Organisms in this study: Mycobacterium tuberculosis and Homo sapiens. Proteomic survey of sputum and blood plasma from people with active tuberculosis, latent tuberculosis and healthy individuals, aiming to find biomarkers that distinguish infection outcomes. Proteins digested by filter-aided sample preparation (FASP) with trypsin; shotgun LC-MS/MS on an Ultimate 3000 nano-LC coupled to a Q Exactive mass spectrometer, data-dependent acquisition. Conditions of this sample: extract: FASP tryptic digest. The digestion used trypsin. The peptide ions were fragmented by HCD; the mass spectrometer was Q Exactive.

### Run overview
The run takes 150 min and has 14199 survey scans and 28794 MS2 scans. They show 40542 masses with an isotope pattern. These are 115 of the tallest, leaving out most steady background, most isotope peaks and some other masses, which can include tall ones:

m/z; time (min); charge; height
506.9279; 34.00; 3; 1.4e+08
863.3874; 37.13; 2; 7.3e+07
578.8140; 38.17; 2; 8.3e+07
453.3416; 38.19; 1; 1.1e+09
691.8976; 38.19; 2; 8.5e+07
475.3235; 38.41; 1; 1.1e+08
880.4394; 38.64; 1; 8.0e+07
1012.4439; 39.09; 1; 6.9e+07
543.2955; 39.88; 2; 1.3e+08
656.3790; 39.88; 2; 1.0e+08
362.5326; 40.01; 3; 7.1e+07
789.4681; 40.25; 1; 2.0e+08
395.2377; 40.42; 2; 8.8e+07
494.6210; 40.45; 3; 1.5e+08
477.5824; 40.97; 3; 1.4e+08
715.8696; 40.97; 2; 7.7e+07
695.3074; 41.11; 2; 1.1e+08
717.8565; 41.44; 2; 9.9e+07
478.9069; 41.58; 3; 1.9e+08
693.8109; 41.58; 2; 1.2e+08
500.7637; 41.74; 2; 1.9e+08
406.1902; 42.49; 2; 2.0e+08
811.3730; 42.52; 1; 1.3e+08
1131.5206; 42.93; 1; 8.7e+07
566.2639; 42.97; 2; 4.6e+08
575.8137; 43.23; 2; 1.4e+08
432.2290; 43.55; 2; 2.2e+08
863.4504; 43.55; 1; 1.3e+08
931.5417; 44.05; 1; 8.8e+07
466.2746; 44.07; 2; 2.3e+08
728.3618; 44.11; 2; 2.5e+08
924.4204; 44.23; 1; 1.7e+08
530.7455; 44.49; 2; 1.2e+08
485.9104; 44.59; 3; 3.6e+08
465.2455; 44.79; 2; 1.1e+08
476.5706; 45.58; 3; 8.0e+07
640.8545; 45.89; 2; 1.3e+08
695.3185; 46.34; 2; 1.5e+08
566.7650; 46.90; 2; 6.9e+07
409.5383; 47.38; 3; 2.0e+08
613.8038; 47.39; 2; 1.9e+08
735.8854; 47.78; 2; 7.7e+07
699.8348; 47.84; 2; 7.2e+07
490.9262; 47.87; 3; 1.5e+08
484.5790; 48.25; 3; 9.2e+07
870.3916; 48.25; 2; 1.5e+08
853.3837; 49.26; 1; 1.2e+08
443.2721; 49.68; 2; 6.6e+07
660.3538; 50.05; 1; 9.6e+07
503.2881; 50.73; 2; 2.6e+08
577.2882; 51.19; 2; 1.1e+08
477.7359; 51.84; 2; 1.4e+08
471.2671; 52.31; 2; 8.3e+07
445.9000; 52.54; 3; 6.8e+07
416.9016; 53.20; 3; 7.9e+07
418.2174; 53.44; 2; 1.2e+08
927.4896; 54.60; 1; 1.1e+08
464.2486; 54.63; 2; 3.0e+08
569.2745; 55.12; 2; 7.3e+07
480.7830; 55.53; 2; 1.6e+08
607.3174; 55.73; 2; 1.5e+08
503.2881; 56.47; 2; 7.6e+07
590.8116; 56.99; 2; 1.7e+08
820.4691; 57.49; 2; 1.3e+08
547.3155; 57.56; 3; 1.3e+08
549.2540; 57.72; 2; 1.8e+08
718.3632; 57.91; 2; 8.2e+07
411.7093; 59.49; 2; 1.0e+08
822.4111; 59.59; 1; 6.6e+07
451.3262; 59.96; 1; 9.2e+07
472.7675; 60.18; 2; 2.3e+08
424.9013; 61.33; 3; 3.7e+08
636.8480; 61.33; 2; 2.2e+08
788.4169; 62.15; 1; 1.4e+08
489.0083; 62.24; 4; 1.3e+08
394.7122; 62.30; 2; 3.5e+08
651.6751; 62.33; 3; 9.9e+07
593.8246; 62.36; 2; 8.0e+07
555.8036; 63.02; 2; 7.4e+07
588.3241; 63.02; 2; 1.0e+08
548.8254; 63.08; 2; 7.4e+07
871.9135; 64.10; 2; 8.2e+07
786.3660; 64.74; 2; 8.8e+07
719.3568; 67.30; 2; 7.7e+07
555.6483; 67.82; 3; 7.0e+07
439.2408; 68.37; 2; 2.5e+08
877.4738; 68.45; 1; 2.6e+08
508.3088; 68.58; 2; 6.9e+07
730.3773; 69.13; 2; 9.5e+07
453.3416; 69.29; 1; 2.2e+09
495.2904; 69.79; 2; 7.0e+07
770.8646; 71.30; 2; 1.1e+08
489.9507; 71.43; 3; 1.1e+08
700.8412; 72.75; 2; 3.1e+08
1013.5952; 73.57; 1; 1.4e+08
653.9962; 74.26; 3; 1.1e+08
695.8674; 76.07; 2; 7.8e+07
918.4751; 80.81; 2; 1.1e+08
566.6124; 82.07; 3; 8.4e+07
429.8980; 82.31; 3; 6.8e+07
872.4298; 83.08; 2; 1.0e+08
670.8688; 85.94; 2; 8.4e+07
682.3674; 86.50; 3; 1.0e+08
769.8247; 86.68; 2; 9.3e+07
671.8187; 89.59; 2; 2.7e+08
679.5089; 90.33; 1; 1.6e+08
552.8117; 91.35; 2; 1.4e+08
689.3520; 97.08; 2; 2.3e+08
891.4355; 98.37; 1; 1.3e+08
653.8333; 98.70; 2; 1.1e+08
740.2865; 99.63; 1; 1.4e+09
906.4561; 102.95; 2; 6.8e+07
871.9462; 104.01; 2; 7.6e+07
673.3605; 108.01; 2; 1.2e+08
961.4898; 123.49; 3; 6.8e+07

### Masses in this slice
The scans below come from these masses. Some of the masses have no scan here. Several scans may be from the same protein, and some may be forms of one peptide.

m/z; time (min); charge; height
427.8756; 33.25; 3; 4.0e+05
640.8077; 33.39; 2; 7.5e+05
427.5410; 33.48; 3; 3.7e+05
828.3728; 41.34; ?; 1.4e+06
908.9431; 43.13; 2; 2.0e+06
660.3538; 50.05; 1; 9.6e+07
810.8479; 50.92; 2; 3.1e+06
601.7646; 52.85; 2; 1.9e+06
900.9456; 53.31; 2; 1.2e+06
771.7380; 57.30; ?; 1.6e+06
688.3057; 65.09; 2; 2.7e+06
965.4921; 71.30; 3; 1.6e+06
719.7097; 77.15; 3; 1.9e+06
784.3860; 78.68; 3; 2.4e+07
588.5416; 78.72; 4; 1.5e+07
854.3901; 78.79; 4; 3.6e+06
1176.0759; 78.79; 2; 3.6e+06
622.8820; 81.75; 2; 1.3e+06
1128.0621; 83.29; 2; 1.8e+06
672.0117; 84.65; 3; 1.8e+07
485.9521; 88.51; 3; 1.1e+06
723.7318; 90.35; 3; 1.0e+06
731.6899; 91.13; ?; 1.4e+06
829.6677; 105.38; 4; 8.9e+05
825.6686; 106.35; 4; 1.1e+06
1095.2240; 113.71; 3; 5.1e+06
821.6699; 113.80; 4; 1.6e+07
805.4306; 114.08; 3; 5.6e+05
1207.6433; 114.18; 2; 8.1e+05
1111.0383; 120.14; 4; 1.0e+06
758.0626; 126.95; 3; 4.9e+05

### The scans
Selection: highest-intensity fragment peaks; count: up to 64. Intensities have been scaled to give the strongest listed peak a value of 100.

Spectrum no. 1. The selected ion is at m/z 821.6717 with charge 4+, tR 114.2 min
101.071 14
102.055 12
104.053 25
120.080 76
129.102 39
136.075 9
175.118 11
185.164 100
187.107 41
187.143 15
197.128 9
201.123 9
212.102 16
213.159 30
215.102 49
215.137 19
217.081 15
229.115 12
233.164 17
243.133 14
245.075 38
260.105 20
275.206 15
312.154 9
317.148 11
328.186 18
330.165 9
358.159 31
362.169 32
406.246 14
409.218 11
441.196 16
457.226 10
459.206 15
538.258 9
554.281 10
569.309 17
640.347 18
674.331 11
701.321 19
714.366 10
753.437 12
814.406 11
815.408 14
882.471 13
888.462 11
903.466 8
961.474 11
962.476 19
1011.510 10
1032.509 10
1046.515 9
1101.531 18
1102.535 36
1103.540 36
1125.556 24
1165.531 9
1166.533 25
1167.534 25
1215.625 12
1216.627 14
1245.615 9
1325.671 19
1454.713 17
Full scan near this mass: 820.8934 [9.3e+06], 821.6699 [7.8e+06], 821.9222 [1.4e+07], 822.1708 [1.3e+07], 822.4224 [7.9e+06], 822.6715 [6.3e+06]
Rank 1: VLDELTLSKTDLEMQIESLNEELAYMKK
Confidence: 99%
From: Keratin, type I cytoskeletal 13 (KRT13, P13646) (or a close relative), a common contaminant
Peak labels: 185.164 a2 | 129.102 y1-H2O | 358.159 LDE internal | 213.159 b2 | 104.053 imm M | 1125.556 y9 | 1325.671 y11 | 328.186 b3 | 640.347 y5 | 569.309 y4 | 1454.713 y12 | 459.206 DELT internal | 275.206 y2 | 406.246 y3 | 101.071 imm Q | 882.471 y7 | 102.055 imm E | 1011.510 y8 | 457.226 b4 | 554.281 y9-H2O(2+) | 136.075 imm Y | 312.154 TDL-H2O internal | 330.165 TDL internal | 1046.515 b27(3+)

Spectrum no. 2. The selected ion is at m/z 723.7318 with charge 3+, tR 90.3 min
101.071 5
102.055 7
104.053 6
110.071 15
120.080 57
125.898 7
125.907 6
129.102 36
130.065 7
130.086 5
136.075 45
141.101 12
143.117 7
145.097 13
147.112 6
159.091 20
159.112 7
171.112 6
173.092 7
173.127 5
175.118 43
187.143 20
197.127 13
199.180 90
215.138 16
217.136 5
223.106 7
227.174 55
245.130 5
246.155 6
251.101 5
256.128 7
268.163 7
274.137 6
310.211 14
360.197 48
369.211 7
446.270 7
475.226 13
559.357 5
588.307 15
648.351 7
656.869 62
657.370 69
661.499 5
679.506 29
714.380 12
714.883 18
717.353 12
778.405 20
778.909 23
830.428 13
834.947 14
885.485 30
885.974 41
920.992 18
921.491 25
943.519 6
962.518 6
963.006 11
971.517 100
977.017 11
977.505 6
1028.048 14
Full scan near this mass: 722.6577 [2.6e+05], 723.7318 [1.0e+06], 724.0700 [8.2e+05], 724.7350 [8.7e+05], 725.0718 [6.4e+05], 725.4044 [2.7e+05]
Rank 1: ILTATIEN[Deamidated]NRVILEIDNAR
Confidence: 70%
Other possibilities: ILTATIENNRVILEIDNAR picked at isotope +1 - 25%
From: Keratin, type I cytoskeletal 13 (KRT13, P13646) (or a close relative), a common contaminant
Peak labels (first sequence): 199.180 a2 | 657.370 y11(2+) 13C | 656.869 y11(2+) | 227.174 b2 | 360.197 y3 | 175.118 y1 | 885.974 y15(2+) | 921.491 y16(2+) | 778.909 y13(2+) | 187.143 LT-CO internal | 714.883 y12(2+) 13C | 215.138 LT internal | 588.307 y5 | 310.211 b3-H2O | 475.226 y4 | 197.127 LT-H2O internal | 830.428 y7 | 145.097 TA-CO internal | 714.380 y12(2+) | 717.353 y6 | 963.006 y17-H2O(2+) | 173.092 TA internal | 648.351 y11-NH3(2+) | 102.055 imm E | 256.128 TAT-H2O internal | 246.155 y2 | 962.518 b17(2+) | 943.519 y8 | 274.137 TAT internal

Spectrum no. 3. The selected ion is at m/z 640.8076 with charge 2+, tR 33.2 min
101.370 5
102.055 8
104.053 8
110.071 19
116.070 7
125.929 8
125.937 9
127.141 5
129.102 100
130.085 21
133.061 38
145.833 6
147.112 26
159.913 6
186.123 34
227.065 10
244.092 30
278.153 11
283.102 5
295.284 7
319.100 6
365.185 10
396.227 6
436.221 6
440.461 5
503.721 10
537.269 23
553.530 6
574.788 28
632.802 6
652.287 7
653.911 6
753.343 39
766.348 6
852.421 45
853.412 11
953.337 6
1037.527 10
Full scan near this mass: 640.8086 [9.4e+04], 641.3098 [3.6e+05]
Rank 1: DQGKVTDTASMK
Confidence: 99%
From: Phospholipase B-like 1 (PLBD1, Q6P4A8)
Peak labels: 129.102 y1-H2O | 753.343 y7 | 186.123 GK internal | 244.092 b2 | 574.788 y11-NH3(2+) | 147.112 y1 | 537.269 y5 | 130.085 y1-NH3 | 278.153 y2 | 1037.527 y10 | 365.185 y3 | 227.065 b2-NH3 | 104.053 imm M | 436.221 y4 | 283.102 b3-H2O

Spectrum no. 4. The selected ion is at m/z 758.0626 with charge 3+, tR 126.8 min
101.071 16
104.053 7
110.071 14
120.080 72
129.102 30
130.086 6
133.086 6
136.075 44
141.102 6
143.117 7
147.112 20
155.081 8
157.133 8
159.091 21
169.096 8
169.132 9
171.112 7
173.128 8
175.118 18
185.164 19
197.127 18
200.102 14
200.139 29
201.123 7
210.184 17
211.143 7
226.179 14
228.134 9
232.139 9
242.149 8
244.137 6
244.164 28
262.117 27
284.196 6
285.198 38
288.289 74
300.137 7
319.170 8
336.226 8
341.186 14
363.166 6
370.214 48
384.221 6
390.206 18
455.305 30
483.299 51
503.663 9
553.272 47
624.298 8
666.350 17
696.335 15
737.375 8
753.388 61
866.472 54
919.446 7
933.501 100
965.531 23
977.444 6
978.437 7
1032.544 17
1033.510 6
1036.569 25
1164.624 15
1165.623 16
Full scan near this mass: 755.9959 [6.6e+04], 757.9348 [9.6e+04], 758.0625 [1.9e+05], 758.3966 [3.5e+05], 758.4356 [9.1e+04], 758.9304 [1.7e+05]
Rank 1: FNTPAMYVAIQAVLSLYASGR
Confidence: 99%
From: Actin, cytoplasmic 2 (ACTG1, P63261) (or a close relative)
Peak labels: 120.080 imm F | 753.388 y7 | 866.472 y8 | 553.272 y5 | 136.075 imm Y | 262.117 b2 | 1036.569 y10 | 965.531 y9 | 175.118 y1 | 390.206 y4 | 666.350 y6 | 1165.623 y11 13C | 101.071 imm Q | 1164.624 y11 | 232.139 y2 | 319.170 y3 | 978.437 b9-NH3 | 300.137 PAM internal | 104.053 imm M | 977.444 b9-H2O | 363.166 b3 | 384.221 AIQA internal | 284.196 VAI internal

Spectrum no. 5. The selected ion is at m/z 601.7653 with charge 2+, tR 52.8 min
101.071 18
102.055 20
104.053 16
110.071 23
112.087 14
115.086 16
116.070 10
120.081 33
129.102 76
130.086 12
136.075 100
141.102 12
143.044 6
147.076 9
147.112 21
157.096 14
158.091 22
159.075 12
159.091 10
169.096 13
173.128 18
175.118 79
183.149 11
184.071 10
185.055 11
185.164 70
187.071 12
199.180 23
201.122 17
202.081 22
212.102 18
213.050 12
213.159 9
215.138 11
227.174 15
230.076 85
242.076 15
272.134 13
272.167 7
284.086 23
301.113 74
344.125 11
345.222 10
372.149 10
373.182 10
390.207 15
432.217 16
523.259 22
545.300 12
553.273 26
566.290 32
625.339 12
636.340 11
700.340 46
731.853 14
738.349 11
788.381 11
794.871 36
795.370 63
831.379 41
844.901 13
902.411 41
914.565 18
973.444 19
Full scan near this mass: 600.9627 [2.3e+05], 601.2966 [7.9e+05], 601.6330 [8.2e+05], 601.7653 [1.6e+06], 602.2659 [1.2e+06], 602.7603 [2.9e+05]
Rank 1: NDAAMFYTNR
Confidence: 99%
From: Adenylyl cyclase-associated protein 1 (CAP1, Q01518)
Peak labels: 136.075 imm Y | 230.076 b2 | 175.118 y1 | 301.113 b3 | 700.340 y5 | 902.411 y7 | 831.379 y6 | 120.081 imm F | 553.273 y4 | 284.086 b3-NH3 | 202.081 a2 | 158.091 y1-NH3 | 973.444 y8 | 104.053 imm M | 390.207 y3 | 112.087 imm R-NH3 | 272.134 y2-NH3 | 213.050 b2-NH3 | 159.075 DA-CO internal | 187.071 DA internal | 373.182 y3-NH3 | 372.149 b4

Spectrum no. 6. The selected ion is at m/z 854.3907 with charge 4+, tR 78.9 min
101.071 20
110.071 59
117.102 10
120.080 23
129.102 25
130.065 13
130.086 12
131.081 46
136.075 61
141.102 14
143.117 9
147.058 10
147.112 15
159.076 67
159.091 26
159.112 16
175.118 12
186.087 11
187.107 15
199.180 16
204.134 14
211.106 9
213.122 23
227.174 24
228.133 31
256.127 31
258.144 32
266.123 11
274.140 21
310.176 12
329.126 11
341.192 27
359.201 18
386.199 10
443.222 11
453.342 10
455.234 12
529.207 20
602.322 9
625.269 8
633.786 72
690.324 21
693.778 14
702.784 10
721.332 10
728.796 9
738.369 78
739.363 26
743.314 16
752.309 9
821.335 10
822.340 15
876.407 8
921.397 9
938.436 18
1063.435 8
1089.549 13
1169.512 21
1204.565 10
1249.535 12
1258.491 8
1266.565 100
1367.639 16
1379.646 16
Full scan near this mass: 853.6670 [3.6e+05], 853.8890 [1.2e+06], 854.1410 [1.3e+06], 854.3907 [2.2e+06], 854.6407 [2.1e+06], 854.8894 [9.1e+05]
Rank 1: SAVQGPPERDLCGCYSVSSVLPGC[Propionamide]AEPWNHGK
Confidence: 40%
Other possibilities: none of these - 60%
From: Immunoglobulin heavy constant alpha 1 (IGHA1, P01876), if the peptide is right
Peak labels: 1266.565 y11 | 738.369 y6 | 633.786 y11(2+) | 159.076 b2 | 136.075 imm Y | 110.071 imm H | 131.081 a2 | 258.144 b3 | 256.127 SVS-H2O internal | 228.133 VQ internal | 341.192 y3 | 159.091 imm W | 129.102 y1-H2O | 274.140 SVS internal | 1169.512 y10 | 690.324 y12(2+) | 101.071 imm Q | 529.207 PGC[Propionamide]AE internal | 938.436 y8 | 1379.646 y12 | 147.112 y1 | 187.107 y2-NH3 | 204.134 y2 | 130.086 y1-NH3 | 1249.535 y11-NH3 | 455.234 y4 | 186.087 QG internal | 443.222 b5 | 329.126 PGC[Propionamide] internal | 386.199 b4 | 721.332 y20(3+) | 625.269 y11-NH3(2+)

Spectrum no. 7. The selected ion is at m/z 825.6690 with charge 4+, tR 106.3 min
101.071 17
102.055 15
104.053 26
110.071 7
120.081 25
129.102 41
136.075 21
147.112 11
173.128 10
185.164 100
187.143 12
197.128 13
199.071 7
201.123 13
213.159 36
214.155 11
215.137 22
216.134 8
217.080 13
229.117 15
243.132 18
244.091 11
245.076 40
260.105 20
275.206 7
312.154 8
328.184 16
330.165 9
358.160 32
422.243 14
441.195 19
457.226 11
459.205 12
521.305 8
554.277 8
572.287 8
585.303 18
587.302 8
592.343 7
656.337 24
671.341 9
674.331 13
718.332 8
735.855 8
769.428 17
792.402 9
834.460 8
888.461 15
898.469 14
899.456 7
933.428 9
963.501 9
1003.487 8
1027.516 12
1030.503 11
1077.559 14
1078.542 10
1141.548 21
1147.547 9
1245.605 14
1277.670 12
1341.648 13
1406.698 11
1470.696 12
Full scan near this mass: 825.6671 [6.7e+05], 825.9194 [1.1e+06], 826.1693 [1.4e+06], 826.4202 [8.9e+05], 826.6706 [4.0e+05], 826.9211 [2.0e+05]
Against scan 1, the neutral mass is about 15.99 Da heavier. Recurring here: that scan's b2, b3, b4 and y2. Shifted by that mass: scan 1's y3 to 422.243, y4 to 585.303, y5 to 656.337, y7 to 898.469, y8 to 1027.516.
Rank 1: VLDELTLSKTDLEMQIESLNEELAYM[Oxidation]KK
Confidence: 99%
From: Keratin, type I cytoskeletal 13 (KRT13, P13646) (or a close relative), a common contaminant
Peak labels: 185.164 a2 | 129.102 y1-H2O | 245.076 DE internal | 213.159 b2 | 358.160 LDE internal | 104.053 imm M | 656.337 y5 | 215.137 LT internal | 136.075 imm Y | 1141.548 y9 | 260.105 MQ internal | 243.132 EL internal | 585.303 y4 | 101.071 imm Q | 769.428 y6 | 328.184 b3 | 102.055 imm E | 229.117 LD internal | 1077.559 y9-CH4SO | 422.243 y3 | 898.469 y7 | 197.128 LT-H2O internal | 217.080 TD internal | 1341.648 y11 | 201.123 LS internal | 1470.696 y12 | 1277.670 y11-CH4SO | 187.143 LT-CO internal | 459.205 DELT internal | 1027.516 y8 | 244.091 NE internal | 147.112 y1 | 457.226 b4 | 173.128 LS-CO internal | 671.341 y11(2+) | 792.402 y13(2+) | 330.165 TDL internal | 735.855 y12(2+) | 216.134 SK internal | 521.305 y4-CH4SO | 312.154 TDL-H2O internal | 275.206 y2 | 592.343 y5-CH4SO | 199.071 TD-H2O internal

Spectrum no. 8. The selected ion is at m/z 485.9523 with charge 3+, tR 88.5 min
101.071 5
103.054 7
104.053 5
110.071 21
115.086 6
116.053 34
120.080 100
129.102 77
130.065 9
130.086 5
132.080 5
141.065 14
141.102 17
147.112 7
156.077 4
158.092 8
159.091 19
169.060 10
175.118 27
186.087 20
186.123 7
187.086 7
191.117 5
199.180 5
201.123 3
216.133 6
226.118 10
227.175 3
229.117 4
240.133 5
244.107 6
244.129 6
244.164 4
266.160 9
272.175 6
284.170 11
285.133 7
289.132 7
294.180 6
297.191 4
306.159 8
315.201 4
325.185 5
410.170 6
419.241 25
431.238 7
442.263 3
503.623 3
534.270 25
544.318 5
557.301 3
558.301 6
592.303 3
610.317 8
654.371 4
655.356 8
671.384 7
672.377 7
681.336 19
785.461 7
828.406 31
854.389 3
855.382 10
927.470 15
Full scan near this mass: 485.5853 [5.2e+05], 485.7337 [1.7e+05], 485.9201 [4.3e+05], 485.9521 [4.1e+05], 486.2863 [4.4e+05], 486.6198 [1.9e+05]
Rank 1: SKVGWLIQLFHK
Confidence: 99%
From: Bactericidal permeability-increasing protein (BPI, P17213)
Peak labels: 120.080 imm F | 129.102 y1-H2O | 110.071 imm H | 159.091 imm W | 284.170 y2 | 266.160 y2-H2O | 655.356 y5-NH3 | 431.238 y3 | 147.112 y1 | 671.384 b6 | 785.461 y6 | 672.377 y5 | 558.301 b5 | 216.133 b2 | 544.318 y4 | 130.086 y1-NH3 | 101.071 imm Q | 297.191 b3-H2O | 315.201 b3

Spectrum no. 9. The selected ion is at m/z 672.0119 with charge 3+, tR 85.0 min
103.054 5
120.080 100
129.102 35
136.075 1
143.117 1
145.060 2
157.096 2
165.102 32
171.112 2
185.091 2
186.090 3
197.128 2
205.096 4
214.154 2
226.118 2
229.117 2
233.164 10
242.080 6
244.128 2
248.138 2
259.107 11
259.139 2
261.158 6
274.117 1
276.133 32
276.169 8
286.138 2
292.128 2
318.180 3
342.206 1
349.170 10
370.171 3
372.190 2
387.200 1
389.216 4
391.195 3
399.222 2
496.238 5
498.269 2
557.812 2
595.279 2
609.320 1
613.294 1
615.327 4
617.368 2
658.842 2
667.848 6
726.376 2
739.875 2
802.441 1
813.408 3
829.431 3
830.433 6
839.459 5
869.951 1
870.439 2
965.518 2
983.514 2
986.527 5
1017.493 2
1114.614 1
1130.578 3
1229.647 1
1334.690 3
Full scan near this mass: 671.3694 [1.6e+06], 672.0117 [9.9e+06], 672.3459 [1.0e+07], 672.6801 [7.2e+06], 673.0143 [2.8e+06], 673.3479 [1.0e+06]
Rank 1: VVGQVNVEMDATPGIDLTR
Confidence: 40%
Other possibilities: none of these - 60%
From: Keratin, type I cytoskeletal 13 (KRT13, P13646) (or a close relative), a common contaminant, if the peptide is right
Peak labels: 276.169 y2 | 244.128 y4-NH3(2+) | 617.368 y5 | 259.139 y2-NH3

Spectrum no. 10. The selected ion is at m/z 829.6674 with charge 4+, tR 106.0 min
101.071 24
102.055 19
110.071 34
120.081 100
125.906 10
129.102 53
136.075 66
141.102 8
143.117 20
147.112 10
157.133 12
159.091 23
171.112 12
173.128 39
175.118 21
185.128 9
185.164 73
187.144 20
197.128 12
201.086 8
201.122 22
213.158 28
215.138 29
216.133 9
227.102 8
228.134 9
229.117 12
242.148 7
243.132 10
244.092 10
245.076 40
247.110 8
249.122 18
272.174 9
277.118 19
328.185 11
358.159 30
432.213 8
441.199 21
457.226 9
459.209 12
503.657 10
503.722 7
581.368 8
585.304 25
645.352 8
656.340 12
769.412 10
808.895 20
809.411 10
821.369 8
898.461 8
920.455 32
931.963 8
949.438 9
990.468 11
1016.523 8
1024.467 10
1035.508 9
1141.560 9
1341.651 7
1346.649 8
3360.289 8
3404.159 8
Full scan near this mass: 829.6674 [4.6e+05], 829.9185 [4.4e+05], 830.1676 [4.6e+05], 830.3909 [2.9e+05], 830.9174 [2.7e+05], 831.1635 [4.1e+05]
Against scan 7, this peptide measures about 15.99 Da heavier. Recurring here: scan 7's b4, y1, y4, y5, y6, y7, y9 and y11.
Rank 1: VLDELTLSKTDLEM[Oxidation]QIESLNEELAYM[Oxidation]KK
Confidence: 90%
From: Keratin, type I cytoskeletal 13 (KRT13, P13646) (or a close relative), a common contaminant
Peak labels: 185.164 a2 | 136.075 imm Y | 129.102 y1-H2O | 358.159 LDE internal | 213.158 b2 | 585.304 y4 | 101.071 imm Q | 102.055 imm E | 459.209 DELT internal | 656.340 y5 | 328.185 b3 | 147.112 y1 | 769.412 y6 | 457.226 b4 | 1141.560 y9 | 898.461 y7 | 1341.651 y11

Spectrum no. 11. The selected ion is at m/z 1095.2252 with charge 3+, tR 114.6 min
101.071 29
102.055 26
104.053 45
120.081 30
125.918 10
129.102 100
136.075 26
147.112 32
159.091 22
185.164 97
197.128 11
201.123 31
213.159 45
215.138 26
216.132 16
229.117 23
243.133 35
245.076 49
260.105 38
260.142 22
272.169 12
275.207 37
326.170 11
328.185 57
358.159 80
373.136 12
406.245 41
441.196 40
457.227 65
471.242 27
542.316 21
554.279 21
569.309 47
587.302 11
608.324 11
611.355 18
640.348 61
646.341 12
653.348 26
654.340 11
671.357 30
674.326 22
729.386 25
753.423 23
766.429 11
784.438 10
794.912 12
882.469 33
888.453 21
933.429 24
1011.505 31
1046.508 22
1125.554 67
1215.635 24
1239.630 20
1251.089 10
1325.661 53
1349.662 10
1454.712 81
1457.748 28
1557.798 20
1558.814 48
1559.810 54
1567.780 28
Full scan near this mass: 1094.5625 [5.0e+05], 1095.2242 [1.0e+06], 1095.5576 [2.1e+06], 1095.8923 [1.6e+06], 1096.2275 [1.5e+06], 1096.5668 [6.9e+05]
Same neutral mass as scan 1, at another charge and at about the same time. The peaks in common include that scan's y3, y4, y5, y7, y8, y9, y11 and y12.
Rank 1: VLDELTLSKTDLEMQIESLNEELAYMKK
Confidence: 99%
From: Keratin, type I cytoskeletal 13 (KRT13, P13646) (or a close relative), a common contaminant
Peak labels: 129.102 y1-H2O | 185.164 a2 | 1454.712 y12 | 358.159 LDE internal | 1125.554 y9 | 457.227 b4 | 640.348 y5 | 328.185 b3 | 1325.661 y11 | 245.076 DE internal | 569.309 y4 | 104.053 imm M | 213.159 b2 | 406.245 y3 | 260.105 MQ internal | 275.207 y2 | 243.133 EL internal | 882.469 y7 | 147.112 y1 | 201.123 LS internal | 1011.505 y8 | 671.357 b6 | 101.071 imm Q | 1457.748 b13 | 1567.780 y13 | 471.242 LDEL internal | 653.348 b6-H2O | 215.138 LT internal | 102.055 imm E | 136.075 imm Y | 729.386 b13(2+) | 1215.635 b11 | 753.423 y6 | 229.117 LD internal | 260.142 MK internal | 554.279 y9-H2O(2+) | 216.132 SK internal | 794.912 b14(2+) | 608.324 b11(2+) | 766.429 b7-H2O | 197.128 LT-H2O internal | 654.340 y11-H2O(2+) | 1349.662 b24-NH3(2+) | 784.438 b7

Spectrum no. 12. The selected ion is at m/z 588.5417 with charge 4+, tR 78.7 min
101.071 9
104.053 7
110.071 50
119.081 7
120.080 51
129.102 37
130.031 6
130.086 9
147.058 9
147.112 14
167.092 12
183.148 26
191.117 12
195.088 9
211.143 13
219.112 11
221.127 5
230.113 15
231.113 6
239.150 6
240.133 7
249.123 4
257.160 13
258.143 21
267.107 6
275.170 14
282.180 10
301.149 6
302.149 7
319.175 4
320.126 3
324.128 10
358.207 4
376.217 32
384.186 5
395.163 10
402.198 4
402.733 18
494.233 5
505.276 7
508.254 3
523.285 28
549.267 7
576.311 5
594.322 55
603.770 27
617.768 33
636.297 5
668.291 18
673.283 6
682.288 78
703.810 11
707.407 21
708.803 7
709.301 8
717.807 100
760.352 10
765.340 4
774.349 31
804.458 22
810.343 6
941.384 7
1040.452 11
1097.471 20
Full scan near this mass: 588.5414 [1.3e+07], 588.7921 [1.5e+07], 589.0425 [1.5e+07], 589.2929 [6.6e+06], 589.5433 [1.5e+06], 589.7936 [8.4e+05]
Rank 1: KGDTFSC[Propionamide]MVGHEALPLAFTQK
Confidence: 90%
From: Immunoglobulin heavy constant alpha 1 (IGHA1, P01876)
Peak labels: 717.807 b13(2+) | 682.288 b12(2+) | 594.322 y5 | 120.080 imm F | 110.071 imm H | 129.102 y1-H2O | 617.768 b11(2+) | 376.217 y3 | 774.349 b14(2+) | 523.285 y4 | 183.148 LP-CO internal | 804.458 y7 | 258.143 y2-NH3 | 707.407 y6 | 1097.471 b10 | 402.733 y7(2+) | 230.113 TQ internal | 147.112 y1 | 275.170 y2 | 211.143 LP internal | 257.160 y2-H2O | 167.092 GH-CO internal | 191.117 AF-CO internal | 1040.452 b9 | 219.112 AF internal | 282.180 ALP internal | 324.128 GHE internal | 395.163 GHEA internal | 101.071 imm Q | 195.088 GH internal | 130.086 y1-NH3 | 709.301 b13-NH3(2+) | 104.053 imm M | 941.384 b8 | 505.276 y4-H2O | 708.803 b13-H2O(2+) | 549.267 b5 | 301.149 b3 | 673.283 b12-H2O(2+) | 810.343 b7 | 231.113 MV internal | 267.107 HE internal | 221.127 TF-CO internal | 576.311 y5-H2O | 384.186 b4-H2O | 636.297 b6 | 358.207 y3-H2O | 249.123 TF internal | 402.198 b4 | 765.340 b14-H2O(2+)

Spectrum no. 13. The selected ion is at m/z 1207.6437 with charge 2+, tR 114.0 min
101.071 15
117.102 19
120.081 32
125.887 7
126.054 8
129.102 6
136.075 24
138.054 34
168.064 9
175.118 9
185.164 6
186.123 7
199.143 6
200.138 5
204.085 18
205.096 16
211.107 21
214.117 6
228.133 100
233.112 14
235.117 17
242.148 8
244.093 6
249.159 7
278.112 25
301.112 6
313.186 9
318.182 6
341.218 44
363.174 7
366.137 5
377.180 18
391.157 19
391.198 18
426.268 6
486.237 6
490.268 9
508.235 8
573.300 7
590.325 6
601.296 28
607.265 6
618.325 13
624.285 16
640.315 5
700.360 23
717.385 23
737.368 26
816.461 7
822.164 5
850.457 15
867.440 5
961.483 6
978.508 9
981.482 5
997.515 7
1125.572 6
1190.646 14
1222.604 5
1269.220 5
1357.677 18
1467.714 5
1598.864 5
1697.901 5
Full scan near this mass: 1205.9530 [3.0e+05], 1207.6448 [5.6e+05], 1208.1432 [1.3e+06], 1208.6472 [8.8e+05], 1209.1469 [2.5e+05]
Rank 1: VQLYNVVLQPHQNFLLFGADV
Confidence: 90%
From: Bactericidal permeability-increasing protein (BPI, P17213)
Peak labels: 228.133 b2 | 341.218 b3 | 120.081 imm F | 601.296 b5-NH3 | 737.368 PHQNFL internal | 278.112 YN internal | 136.075 imm Y | 700.360 b6-NH3 | 717.385 b6 | 211.107 b2-NH3 | 391.157 FGAD internal | 1357.677 y12 | 391.198 LYN internal | 377.180 YNV internal | 235.117 PH internal | 624.285 PHQNF internal | 205.096 FG internal | 101.071 imm Q | 233.112 y2 | 618.325 b5 | 490.268 LYNV internal | 313.186 NVV internal | 978.508 y9-NH3 | 242.148 QL internal | 508.235 y5 | 363.174 QPH internal | 816.461 b7 | 186.123 NV-CO internal | 318.182 LFG internal | 199.143 VV internal | 426.268 NVVL internal | 214.117 NV internal | 244.093 GAD internal | 590.325 a5 | 1598.864 y14 | 200.138 a2 | 1467.714 y13-H2O | 1697.901 y15

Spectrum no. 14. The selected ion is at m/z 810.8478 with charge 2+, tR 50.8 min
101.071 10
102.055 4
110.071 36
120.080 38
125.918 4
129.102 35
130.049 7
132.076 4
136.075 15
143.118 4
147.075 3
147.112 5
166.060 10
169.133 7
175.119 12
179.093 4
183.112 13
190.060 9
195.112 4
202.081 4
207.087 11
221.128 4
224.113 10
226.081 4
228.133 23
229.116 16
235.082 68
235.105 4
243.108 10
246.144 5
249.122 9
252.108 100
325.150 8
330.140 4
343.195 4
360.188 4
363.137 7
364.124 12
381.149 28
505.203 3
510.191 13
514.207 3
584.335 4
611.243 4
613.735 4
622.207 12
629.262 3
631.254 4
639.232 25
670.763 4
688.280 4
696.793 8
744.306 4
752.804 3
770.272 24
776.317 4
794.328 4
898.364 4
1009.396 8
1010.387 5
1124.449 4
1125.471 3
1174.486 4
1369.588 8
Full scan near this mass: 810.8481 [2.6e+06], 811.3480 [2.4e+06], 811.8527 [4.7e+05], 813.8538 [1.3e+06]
Rank 1: NHEEEMKEFSNQV
Confidence: 99%
From: Keratin, type I cytoskeletal 13 (KRT13, P13646) (or a close relative), a common contaminant
Peak labels: 252.108 b2 | 235.082 b2-NH3 | 120.080 imm F | 110.071 imm H | 381.149 b3 | 639.232 b5 | 770.272 b6 | 228.133 y2-H2O | 229.116 y2-NH3 | 510.191 b4 | 364.124 b3-NH3 | 622.207 b5-NH3 | 224.113 a2 | 243.108 NQ internal | 101.071 imm Q | 1369.588 y11 | 1009.396 b8-H2O | 363.137 b3-H2O | 1010.387 b8-NH3 | 246.144 y2 | 202.081 SN internal | 235.105 FS internal | 330.140 SNQ internal | 631.254 b10(2+) | 1174.486 b9 | 360.188 y3 | 898.364 b7 | 102.055 imm E | 688.280 b11(2+) | 514.207 b8(2+) | 505.203 b8-H2O(2+)

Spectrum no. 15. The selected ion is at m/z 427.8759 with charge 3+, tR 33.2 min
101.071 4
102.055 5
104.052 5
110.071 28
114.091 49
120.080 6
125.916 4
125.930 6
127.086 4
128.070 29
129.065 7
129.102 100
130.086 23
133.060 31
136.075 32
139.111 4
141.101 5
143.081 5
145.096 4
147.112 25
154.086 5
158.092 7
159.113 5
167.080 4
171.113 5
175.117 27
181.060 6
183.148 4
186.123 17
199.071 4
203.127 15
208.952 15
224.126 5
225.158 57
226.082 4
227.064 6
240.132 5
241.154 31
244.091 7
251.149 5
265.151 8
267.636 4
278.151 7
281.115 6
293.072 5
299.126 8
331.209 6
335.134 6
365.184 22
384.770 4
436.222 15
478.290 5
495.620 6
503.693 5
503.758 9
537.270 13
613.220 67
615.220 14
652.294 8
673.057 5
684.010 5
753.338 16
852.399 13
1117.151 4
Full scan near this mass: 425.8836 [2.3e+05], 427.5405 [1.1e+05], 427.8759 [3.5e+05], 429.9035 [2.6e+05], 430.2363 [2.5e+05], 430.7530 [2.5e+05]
Rank 1: DQGKVTDTASMK picked at isotope +1
Confidence: 99%
From: Phospholipase B-like 1 (PLBD1, Q6P4A8)
Peak labels: 129.102 y1-H2O | 147.112 y1 | 130.086 y1-NH3 | 365.184 y3 | 753.338 y7 | 436.222 y4 | 852.399 y8 | 537.270 y5 | 652.294 y6 | 278.151 y2 | 244.091 b2 | 227.064 b2-NH3 | 104.052 imm M | 226.082 b2-H2O | 101.071 imm Q

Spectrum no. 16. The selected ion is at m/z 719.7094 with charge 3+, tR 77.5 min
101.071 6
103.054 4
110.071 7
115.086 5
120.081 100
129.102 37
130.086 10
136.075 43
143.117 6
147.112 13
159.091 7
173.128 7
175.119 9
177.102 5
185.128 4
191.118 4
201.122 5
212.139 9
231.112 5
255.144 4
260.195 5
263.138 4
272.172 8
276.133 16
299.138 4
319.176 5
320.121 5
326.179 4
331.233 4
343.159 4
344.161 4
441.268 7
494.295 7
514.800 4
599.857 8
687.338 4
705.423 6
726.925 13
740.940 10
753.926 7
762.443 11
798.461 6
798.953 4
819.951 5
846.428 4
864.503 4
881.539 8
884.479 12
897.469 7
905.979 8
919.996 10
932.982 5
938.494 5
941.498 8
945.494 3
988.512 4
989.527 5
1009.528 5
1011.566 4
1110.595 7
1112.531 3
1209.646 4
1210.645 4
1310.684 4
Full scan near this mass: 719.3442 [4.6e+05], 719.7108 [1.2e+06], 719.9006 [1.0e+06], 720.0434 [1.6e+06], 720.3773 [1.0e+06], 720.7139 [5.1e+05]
Rank 1: AGFAGDDAPR[Deamidated]AVFPSIVGRPR
Confidence: 90%
From: Actin, cytoplasmic 2 (ACTG1, P63261) (or a close relative)
Peak labels: 120.081 imm F | 276.133 b3 | 726.925 y13(2+) | 762.443 y14(2+) | 175.119 y1 | 905.979 y17(2+) | 941.498 y18(2+) | 599.857 y11(2+) | 881.539 y8 | 272.172 y2 | 441.268 y8(2+) | 897.469 y17-NH3(2+) | 753.926 y14-NH3(2+) | 173.128 SI-CO internal | 101.071 a2 | 201.122 SI internal | 819.951 y15(2+) | 932.982 y18-NH3(2+) | 326.179 APR[Deamidated] internal | 864.503 y8-NH3 | 1011.566 y9-NH3 | 514.800 y9(2+) | 255.144 y2-NH3

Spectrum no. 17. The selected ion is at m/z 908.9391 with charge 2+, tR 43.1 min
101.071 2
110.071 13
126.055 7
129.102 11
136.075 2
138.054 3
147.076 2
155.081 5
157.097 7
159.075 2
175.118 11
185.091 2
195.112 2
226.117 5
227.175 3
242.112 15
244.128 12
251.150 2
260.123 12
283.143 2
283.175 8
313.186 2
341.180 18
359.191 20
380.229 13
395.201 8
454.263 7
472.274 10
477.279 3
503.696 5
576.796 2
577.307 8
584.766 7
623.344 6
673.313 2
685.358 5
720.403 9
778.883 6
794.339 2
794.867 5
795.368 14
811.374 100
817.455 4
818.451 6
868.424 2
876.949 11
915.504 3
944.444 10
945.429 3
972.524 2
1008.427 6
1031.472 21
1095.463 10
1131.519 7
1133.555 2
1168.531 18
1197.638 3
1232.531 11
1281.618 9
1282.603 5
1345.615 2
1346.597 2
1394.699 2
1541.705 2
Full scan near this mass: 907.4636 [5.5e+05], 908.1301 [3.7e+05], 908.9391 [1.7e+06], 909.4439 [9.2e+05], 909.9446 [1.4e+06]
Rank 1: SATVILHSGSDM[Oxidation]VQAER
Confidence: 99%
From: Complement C3 (C3, P01024)
Peak labels: 1031.472 y10-CH4SO | 359.191 b4 | 341.180 b4-H2O | 1168.531 y11-CH4SO | 242.112 b3-H2O | 110.071 imm H | 260.123 b3 | 175.118 y1 | 876.949 p-CH4SO(2+) | 1232.531 y11 | 1095.463 y10 | 944.444 y9-CH4SO | 472.274 b5 | 1281.618 y12-CH4SO | 395.201 LHSG internal | 454.263 b5-H2O | 1008.427 y9 | 685.358 y6-CH4SO | 159.075 b2 | 1394.699 y13-CH4SO | 101.071 imm Q | 1345.615 y12 | 673.313 y12(2+)

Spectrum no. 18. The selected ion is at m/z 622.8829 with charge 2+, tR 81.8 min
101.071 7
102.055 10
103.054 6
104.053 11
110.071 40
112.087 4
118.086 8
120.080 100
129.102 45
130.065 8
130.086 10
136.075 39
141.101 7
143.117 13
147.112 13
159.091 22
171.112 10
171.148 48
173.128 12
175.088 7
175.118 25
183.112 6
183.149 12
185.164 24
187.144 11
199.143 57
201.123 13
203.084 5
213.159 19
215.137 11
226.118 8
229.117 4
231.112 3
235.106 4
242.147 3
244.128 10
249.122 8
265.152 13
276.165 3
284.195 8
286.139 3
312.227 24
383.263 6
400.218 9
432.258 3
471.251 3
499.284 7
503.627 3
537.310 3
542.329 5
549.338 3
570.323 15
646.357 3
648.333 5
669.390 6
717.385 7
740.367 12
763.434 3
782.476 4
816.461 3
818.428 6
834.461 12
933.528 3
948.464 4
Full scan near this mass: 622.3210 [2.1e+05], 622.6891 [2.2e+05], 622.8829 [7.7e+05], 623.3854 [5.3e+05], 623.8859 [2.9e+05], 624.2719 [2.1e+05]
Rank 1: VVLVAVDKGVFV
Confidence: 99%
From: Complement C3 (C3, P01024)
Peak labels: 120.080 imm F | 199.143 b2 | 171.148 a2 | 312.227 b3 | 265.152 y2 | 834.461 y8 | 400.218 VDKG internal | 284.195 LVA internal | 118.086 y1 | 383.263 VLVA internal | 933.528 y9 | 549.338 y5 | 763.434 y7 | 646.357 y6-H2O | 816.461 y8-H2O | 286.139 AVD internal | 432.258 KGVF internal

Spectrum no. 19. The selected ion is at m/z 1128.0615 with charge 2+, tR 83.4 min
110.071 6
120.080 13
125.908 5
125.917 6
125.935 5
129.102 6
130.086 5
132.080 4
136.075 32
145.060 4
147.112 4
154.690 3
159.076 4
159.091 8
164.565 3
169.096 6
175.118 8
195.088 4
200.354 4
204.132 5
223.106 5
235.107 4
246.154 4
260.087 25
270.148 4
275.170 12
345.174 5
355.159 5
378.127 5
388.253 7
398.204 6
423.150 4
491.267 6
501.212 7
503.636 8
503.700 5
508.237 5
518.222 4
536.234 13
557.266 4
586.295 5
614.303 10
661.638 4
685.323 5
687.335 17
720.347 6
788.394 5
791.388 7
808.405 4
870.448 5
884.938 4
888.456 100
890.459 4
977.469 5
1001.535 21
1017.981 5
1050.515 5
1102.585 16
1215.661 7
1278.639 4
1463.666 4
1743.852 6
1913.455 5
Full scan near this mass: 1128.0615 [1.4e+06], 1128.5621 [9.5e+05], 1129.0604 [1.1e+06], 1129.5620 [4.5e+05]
Rank 1: SGDLYTTSSQLTLPATQCLAGK
Confidence: 99%
From: Immunoglobulin heavy constant alpha 1 (IGHA1, P01876)
Peak labels: 888.456 y9 | 136.075 imm Y | 260.087 b3 | 1001.535 y10 | 1102.585 y11 | 536.234 b5 | 275.170 y3 | 1215.661 y12 | 501.212 PATQC internal | 388.253 y4 | 169.096 PA internal | 129.102 y1-H2O | 491.267 y5 | 398.204 PATQ internal | 130.086 y1-NH3 | 204.132 y2 | 355.159 b4-H2O | 870.448 y9-H2O | 508.237 a5 | 147.112 y1 | 145.060 b2 | 518.222 b5-H2O

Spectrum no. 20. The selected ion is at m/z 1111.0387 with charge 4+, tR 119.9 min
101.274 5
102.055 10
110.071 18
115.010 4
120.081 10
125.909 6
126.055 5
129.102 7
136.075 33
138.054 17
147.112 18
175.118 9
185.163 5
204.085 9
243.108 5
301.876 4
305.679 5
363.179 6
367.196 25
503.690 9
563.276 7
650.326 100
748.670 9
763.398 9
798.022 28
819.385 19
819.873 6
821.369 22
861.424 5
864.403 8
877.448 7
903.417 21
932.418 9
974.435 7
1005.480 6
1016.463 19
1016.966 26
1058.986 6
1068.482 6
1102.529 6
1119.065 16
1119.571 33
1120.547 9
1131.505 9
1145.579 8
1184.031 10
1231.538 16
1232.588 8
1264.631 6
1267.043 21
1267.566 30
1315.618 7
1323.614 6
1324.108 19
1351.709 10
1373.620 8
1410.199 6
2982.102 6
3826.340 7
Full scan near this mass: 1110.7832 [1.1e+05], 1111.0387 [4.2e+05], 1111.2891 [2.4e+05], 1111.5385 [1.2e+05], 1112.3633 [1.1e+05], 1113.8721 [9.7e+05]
Rank 1: not identified

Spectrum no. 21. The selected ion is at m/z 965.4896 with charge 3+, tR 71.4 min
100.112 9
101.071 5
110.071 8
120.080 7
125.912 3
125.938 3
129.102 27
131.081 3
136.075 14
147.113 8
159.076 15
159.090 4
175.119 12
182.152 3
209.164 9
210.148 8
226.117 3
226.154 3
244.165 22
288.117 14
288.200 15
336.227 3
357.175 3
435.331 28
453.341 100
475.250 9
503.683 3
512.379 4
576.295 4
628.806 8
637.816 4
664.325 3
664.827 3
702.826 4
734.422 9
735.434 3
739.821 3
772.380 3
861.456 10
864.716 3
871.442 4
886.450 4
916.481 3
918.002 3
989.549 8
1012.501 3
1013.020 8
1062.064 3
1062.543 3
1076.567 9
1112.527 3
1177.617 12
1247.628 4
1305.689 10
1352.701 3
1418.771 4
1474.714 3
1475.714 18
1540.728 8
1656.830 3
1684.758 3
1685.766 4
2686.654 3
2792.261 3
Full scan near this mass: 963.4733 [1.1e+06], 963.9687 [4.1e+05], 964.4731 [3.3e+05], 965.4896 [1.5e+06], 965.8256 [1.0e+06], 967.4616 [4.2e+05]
Rank 1: SAELNKEVSTNTAMIQTSKTEITELR
Confidence: 90%
From: Keratin, type I cytoskeletal 13 (KRT13, P13646) (or a close relative), a common contaminant
Peak labels: 288.200 y2 | 159.076 b2 | 288.117 b3 | 1177.617 y10 | 175.119 y1 | 861.456 y7 | 1305.689 y11 | 1076.567 y9 | 989.549 y8 | 628.806 b12-H2O(2+) | 101.071 imm Q | 1418.771 y12 | 637.816 b12(2+) | 871.442 b8 | 1247.628 y22(2+) | 664.827 b13-NH3(2+) | 664.325 b13-H2O(2+) | 1062.064 y19(2+) | 357.175 ELN internal | 772.380 b7 | 1012.501 y18(2+) | 131.081 a2

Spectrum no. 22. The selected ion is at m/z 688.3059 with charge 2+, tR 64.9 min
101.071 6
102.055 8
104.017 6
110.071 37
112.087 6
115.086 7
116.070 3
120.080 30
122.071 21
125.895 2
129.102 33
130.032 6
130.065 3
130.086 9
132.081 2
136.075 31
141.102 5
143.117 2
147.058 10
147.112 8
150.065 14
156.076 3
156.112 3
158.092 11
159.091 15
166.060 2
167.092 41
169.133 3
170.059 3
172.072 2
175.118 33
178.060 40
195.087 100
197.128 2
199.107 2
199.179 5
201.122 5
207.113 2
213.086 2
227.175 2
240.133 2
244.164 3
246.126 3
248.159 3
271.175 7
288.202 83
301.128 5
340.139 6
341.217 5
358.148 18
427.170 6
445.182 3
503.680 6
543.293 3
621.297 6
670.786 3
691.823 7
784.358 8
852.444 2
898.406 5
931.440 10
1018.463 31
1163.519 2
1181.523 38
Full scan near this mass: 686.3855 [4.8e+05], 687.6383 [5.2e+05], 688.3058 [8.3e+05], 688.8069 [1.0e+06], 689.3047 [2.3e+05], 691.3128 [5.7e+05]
Rank 1: GHYSFYSMDIR
Confidence: 99%
From: Bactericidal permeability-increasing protein (BPI, P17213)
Peak labels: 195.087 b2 | 288.202 y2 | 167.092 a2 | 1181.523 y9 | 110.071 imm H | 175.118 y1 | 136.075 imm Y | 1018.463 y8 | 120.080 imm F | 358.148 b3 | 158.092 y1-NH3 | 784.358 y6 | 271.175 y2-NH3 | 340.139 b3-H2O | 427.170 b4-H2O | 112.087 imm R-NH3 | 621.297 y5 | 301.128 HY internal | 445.182 b4 | 1163.519 y9-H2O

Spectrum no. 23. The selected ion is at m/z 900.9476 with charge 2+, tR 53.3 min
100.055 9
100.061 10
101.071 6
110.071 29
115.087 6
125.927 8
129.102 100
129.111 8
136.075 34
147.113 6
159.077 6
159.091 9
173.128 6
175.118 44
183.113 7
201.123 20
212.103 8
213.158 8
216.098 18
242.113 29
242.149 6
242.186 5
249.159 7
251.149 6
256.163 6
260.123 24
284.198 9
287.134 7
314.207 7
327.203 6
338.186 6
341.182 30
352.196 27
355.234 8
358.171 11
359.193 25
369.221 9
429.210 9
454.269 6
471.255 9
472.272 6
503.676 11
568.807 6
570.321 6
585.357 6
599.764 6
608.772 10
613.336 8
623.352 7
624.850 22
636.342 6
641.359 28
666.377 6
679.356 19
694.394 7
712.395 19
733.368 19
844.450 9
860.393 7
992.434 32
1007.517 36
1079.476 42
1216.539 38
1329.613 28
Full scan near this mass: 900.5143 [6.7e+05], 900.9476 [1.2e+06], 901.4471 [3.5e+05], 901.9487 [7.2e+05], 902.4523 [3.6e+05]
Compared with scan 17, this peptide measures about 15.98 Da lighter. Recurring here: scan 17's b2, b3, b4, b5 and y1. Moved by the same mass: that scan's y9 to 992.434, y10 to 1079.476, y11 to 1216.539, y12 to 1329.613.
Rank 1: SATVILHSGSDMVQAER
Confidence: 99%
From: Complement C3 (C3, P01024)
Peak labels: 175.118 y1 | 1079.476 y10 | 1216.539 y11 | 992.434 y9 | 341.182 b4-H2O | 242.113 b3-H2O | 110.071 imm H | 1329.613 y12 | 359.193 b4 | 260.123 b3 | 201.123 TV internal | 733.368 y6 | 358.171 y3-NH3 | 608.772 y11(2+) | 213.158 VI internal | 314.207 TVI internal | 287.134 y2-NH3 | 183.113 TV-H2O internal | 101.071 imm Q | 472.272 b5 | 599.764 y11-H2O(2+) | 585.357 b6 | 454.269 b5-H2O | 159.077 b2 | 173.128 TV-CO internal | 251.149 LH internal

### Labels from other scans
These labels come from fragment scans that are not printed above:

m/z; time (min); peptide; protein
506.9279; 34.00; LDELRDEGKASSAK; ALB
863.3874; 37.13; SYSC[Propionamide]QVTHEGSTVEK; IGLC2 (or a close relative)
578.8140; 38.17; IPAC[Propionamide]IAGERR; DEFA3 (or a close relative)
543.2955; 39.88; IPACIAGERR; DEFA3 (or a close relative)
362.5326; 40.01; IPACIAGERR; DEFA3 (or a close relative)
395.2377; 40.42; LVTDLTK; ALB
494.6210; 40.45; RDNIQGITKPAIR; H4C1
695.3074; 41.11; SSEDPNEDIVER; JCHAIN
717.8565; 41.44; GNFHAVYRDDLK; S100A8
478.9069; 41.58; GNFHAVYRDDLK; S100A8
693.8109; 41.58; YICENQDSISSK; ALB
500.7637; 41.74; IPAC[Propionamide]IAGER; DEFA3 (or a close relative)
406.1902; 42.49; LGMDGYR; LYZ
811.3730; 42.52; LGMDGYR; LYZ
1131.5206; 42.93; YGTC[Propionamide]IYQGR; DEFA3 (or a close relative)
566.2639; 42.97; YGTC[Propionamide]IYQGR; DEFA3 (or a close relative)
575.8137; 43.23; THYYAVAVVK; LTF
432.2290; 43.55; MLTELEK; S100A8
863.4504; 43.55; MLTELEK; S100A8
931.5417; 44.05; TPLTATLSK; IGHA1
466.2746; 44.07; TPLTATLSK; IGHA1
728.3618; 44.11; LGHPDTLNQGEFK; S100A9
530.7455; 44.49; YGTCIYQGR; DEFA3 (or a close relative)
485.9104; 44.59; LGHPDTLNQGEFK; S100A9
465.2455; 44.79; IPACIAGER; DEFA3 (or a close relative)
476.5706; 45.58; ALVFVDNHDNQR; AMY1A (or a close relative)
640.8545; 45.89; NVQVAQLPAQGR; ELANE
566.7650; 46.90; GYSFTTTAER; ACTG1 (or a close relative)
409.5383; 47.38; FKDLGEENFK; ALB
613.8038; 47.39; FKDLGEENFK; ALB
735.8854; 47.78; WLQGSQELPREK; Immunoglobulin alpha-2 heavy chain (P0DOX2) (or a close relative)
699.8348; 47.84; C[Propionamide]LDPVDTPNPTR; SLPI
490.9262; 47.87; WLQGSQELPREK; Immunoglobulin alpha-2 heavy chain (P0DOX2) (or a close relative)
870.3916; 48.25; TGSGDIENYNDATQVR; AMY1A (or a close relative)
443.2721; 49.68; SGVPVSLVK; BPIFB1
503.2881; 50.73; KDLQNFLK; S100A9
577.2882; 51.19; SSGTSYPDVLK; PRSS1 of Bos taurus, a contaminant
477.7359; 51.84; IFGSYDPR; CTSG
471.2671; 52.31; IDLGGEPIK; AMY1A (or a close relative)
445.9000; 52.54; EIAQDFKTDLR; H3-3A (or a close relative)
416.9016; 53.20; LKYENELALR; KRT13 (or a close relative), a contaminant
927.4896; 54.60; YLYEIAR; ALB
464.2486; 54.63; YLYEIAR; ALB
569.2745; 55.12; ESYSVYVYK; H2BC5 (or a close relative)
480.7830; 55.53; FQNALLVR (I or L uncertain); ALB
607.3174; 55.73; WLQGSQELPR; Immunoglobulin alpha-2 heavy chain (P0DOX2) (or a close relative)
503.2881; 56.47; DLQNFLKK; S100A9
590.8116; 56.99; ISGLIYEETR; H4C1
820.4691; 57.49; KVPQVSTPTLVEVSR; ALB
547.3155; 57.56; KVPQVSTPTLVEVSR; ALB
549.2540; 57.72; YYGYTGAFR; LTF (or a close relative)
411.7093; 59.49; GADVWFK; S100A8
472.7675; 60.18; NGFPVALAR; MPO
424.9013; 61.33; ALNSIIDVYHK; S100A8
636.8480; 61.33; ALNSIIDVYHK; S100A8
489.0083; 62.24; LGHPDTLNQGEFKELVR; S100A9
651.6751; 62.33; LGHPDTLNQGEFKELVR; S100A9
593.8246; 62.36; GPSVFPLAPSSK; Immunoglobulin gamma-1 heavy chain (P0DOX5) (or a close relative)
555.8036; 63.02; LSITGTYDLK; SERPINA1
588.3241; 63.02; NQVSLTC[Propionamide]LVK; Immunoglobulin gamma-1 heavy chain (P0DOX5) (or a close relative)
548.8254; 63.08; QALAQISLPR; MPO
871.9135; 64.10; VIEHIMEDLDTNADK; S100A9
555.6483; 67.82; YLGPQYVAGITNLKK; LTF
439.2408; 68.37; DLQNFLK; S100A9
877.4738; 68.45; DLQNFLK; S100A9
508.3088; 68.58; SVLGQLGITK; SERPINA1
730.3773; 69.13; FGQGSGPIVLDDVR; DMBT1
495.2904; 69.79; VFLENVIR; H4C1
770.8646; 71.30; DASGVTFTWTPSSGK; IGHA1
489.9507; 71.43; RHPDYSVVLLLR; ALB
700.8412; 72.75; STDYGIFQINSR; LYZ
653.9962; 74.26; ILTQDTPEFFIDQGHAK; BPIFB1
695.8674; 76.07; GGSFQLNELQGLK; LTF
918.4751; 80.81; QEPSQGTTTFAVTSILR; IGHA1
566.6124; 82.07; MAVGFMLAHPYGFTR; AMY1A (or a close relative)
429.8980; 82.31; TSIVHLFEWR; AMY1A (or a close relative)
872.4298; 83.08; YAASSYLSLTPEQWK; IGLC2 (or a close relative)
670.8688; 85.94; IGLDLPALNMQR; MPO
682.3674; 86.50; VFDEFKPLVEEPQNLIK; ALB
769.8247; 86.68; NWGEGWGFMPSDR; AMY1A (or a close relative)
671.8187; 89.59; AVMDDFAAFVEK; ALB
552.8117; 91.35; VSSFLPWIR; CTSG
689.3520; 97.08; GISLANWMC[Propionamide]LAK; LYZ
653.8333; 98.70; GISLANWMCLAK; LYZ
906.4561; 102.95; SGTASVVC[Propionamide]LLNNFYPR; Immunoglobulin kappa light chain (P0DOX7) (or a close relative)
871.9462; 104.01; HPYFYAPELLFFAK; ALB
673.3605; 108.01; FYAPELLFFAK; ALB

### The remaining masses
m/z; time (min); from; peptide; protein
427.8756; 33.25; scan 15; DQGKVTDTASMK picked at isotope +1; PLBD1
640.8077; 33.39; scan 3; DQGKVTDTASMK; PLBD1
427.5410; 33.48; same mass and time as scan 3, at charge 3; DQGKVTDTASMK; PLBD1
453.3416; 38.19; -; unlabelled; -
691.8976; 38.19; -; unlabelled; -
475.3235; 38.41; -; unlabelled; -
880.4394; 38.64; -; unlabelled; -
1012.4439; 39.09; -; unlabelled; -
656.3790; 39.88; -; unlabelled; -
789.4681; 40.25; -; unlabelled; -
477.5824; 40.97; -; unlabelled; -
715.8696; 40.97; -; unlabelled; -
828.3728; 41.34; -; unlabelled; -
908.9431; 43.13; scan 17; SATVILHSGSDM[Oxidation]VQAER; C3
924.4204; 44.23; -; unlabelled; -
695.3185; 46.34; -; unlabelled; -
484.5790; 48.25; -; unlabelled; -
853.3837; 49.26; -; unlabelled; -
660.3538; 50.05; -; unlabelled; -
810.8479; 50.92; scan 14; NHEEEMKEFSNQV; KRT13 (or a close relative), a contaminant
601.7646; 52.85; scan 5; NDAAMFYTNR; CAP1
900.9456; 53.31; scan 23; SATVILHSGSDMVQAER; C3
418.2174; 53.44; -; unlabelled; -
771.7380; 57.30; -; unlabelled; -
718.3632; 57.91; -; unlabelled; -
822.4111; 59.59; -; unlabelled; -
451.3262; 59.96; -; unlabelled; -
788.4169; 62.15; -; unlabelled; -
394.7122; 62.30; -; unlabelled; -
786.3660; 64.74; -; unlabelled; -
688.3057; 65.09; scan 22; GHYSFYSMDIR; BPI
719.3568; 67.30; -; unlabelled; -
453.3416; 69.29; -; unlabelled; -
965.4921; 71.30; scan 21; SAELNKEVSTNTAMIQTSKTEITELR; KRT13 (or a close relative), a contaminant
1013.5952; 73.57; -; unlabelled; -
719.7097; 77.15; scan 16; AGFAGDDAPR[Deamidated]AVFPSIVGRPR; ACTG1 (or a close relative)
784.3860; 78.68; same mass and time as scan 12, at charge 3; KGDTFSC[Propionamide]MVGHEALPLAFTQK; IGHA1
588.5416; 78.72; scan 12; KGDTFSC[Propionamide]MVGHEALPLAFTQK; IGHA1
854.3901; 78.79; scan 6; SAVQGPPERDLCGCYSVSSVLPGC[Propionamide]AEPWNHGK (only a guess); IGHA1, if the peptide is right
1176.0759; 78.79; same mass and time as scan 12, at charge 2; KGDTFSC[Propionamide]MVGHEALPLAFTQK; IGHA1
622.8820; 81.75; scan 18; VVLVAVDKGVFV; C3
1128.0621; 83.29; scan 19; SGDLYTTSSQLTLPATQCLAGK; IGHA1
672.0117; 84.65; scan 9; VVGQVNVEMDATPGIDLTR (only a guess); KRT13 (or a close relative), a contaminant, if the peptide is right
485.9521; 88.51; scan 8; SKVGWLIQLFHK; BPI
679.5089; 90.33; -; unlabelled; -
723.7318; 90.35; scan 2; ILTATIEN[Deamidated]NRVILEIDNAR (modification uncertain); KRT13 (or a close relative), a contaminant
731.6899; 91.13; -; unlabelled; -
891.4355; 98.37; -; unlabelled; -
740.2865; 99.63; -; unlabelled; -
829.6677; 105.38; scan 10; VLDELTLSKTDLEM[Oxidation]QIESLNEELAYM[Oxidation]KK; KRT13 (or a close relative), a contaminant
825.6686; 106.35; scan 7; VLDELTLSKTDLEMQIESLNEELAYM[Oxidation]KK; KRT13 (or a close relative), a contaminant
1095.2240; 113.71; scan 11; VLDELTLSKTDLEMQIESLNEELAYMKK; KRT13 (or a close relative), a contaminant
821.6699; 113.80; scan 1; VLDELTLSKTDLEMQIESLNEELAYMKK; KRT13 (or a close relative), a contaminant
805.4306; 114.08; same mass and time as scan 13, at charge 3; VQLYNVVLQPHQNFLLFGADV; BPI
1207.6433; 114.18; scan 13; VQLYNVVLQPHQNFLLFGADV; BPI
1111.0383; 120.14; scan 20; unlabelled; -
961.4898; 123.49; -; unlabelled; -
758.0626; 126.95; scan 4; FNTPAMYVAIQAVLSLYASGR; ACTG1 (or a close relative)

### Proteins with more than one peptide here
- Scans 1, 2, 7, 10, 11, 14 and 21: 4 peptides of Keratin, type I cytoskeletal 13 (KRT13, P13646), a common contaminant. These scans cover residues 166-184, 214-254 and 300-325 of its 458 residues. Scan 9 may belong here too.
- Scans 4 and 16: 2 peptides of Actin, cytoplasmic 2 (ACTG1, P63261). These scans cover residues 19-39 and 127-147 of its 375 residues. Each could also come from a close relative.
- Scans 8, 13 and 22: 3 peptides of Bactericidal permeability-increasing protein (BPI, P17213). These scans cover residues 80-90, 180-191 and 464-484 of its 487 residues.
- Scans 12 and 19: 2 peptides of Immunoglobulin heavy constant alpha 1 (IGHA1, P01876). These scans cover residues 60-81 and 307-327 of its 398 residues. Scan 6 may belong here too.
- Scans 17, 18 and 23: 2 peptides of Complement C3 (C3, P01024). These scans cover residues 327-343 and 593-604 of its 1663 residues.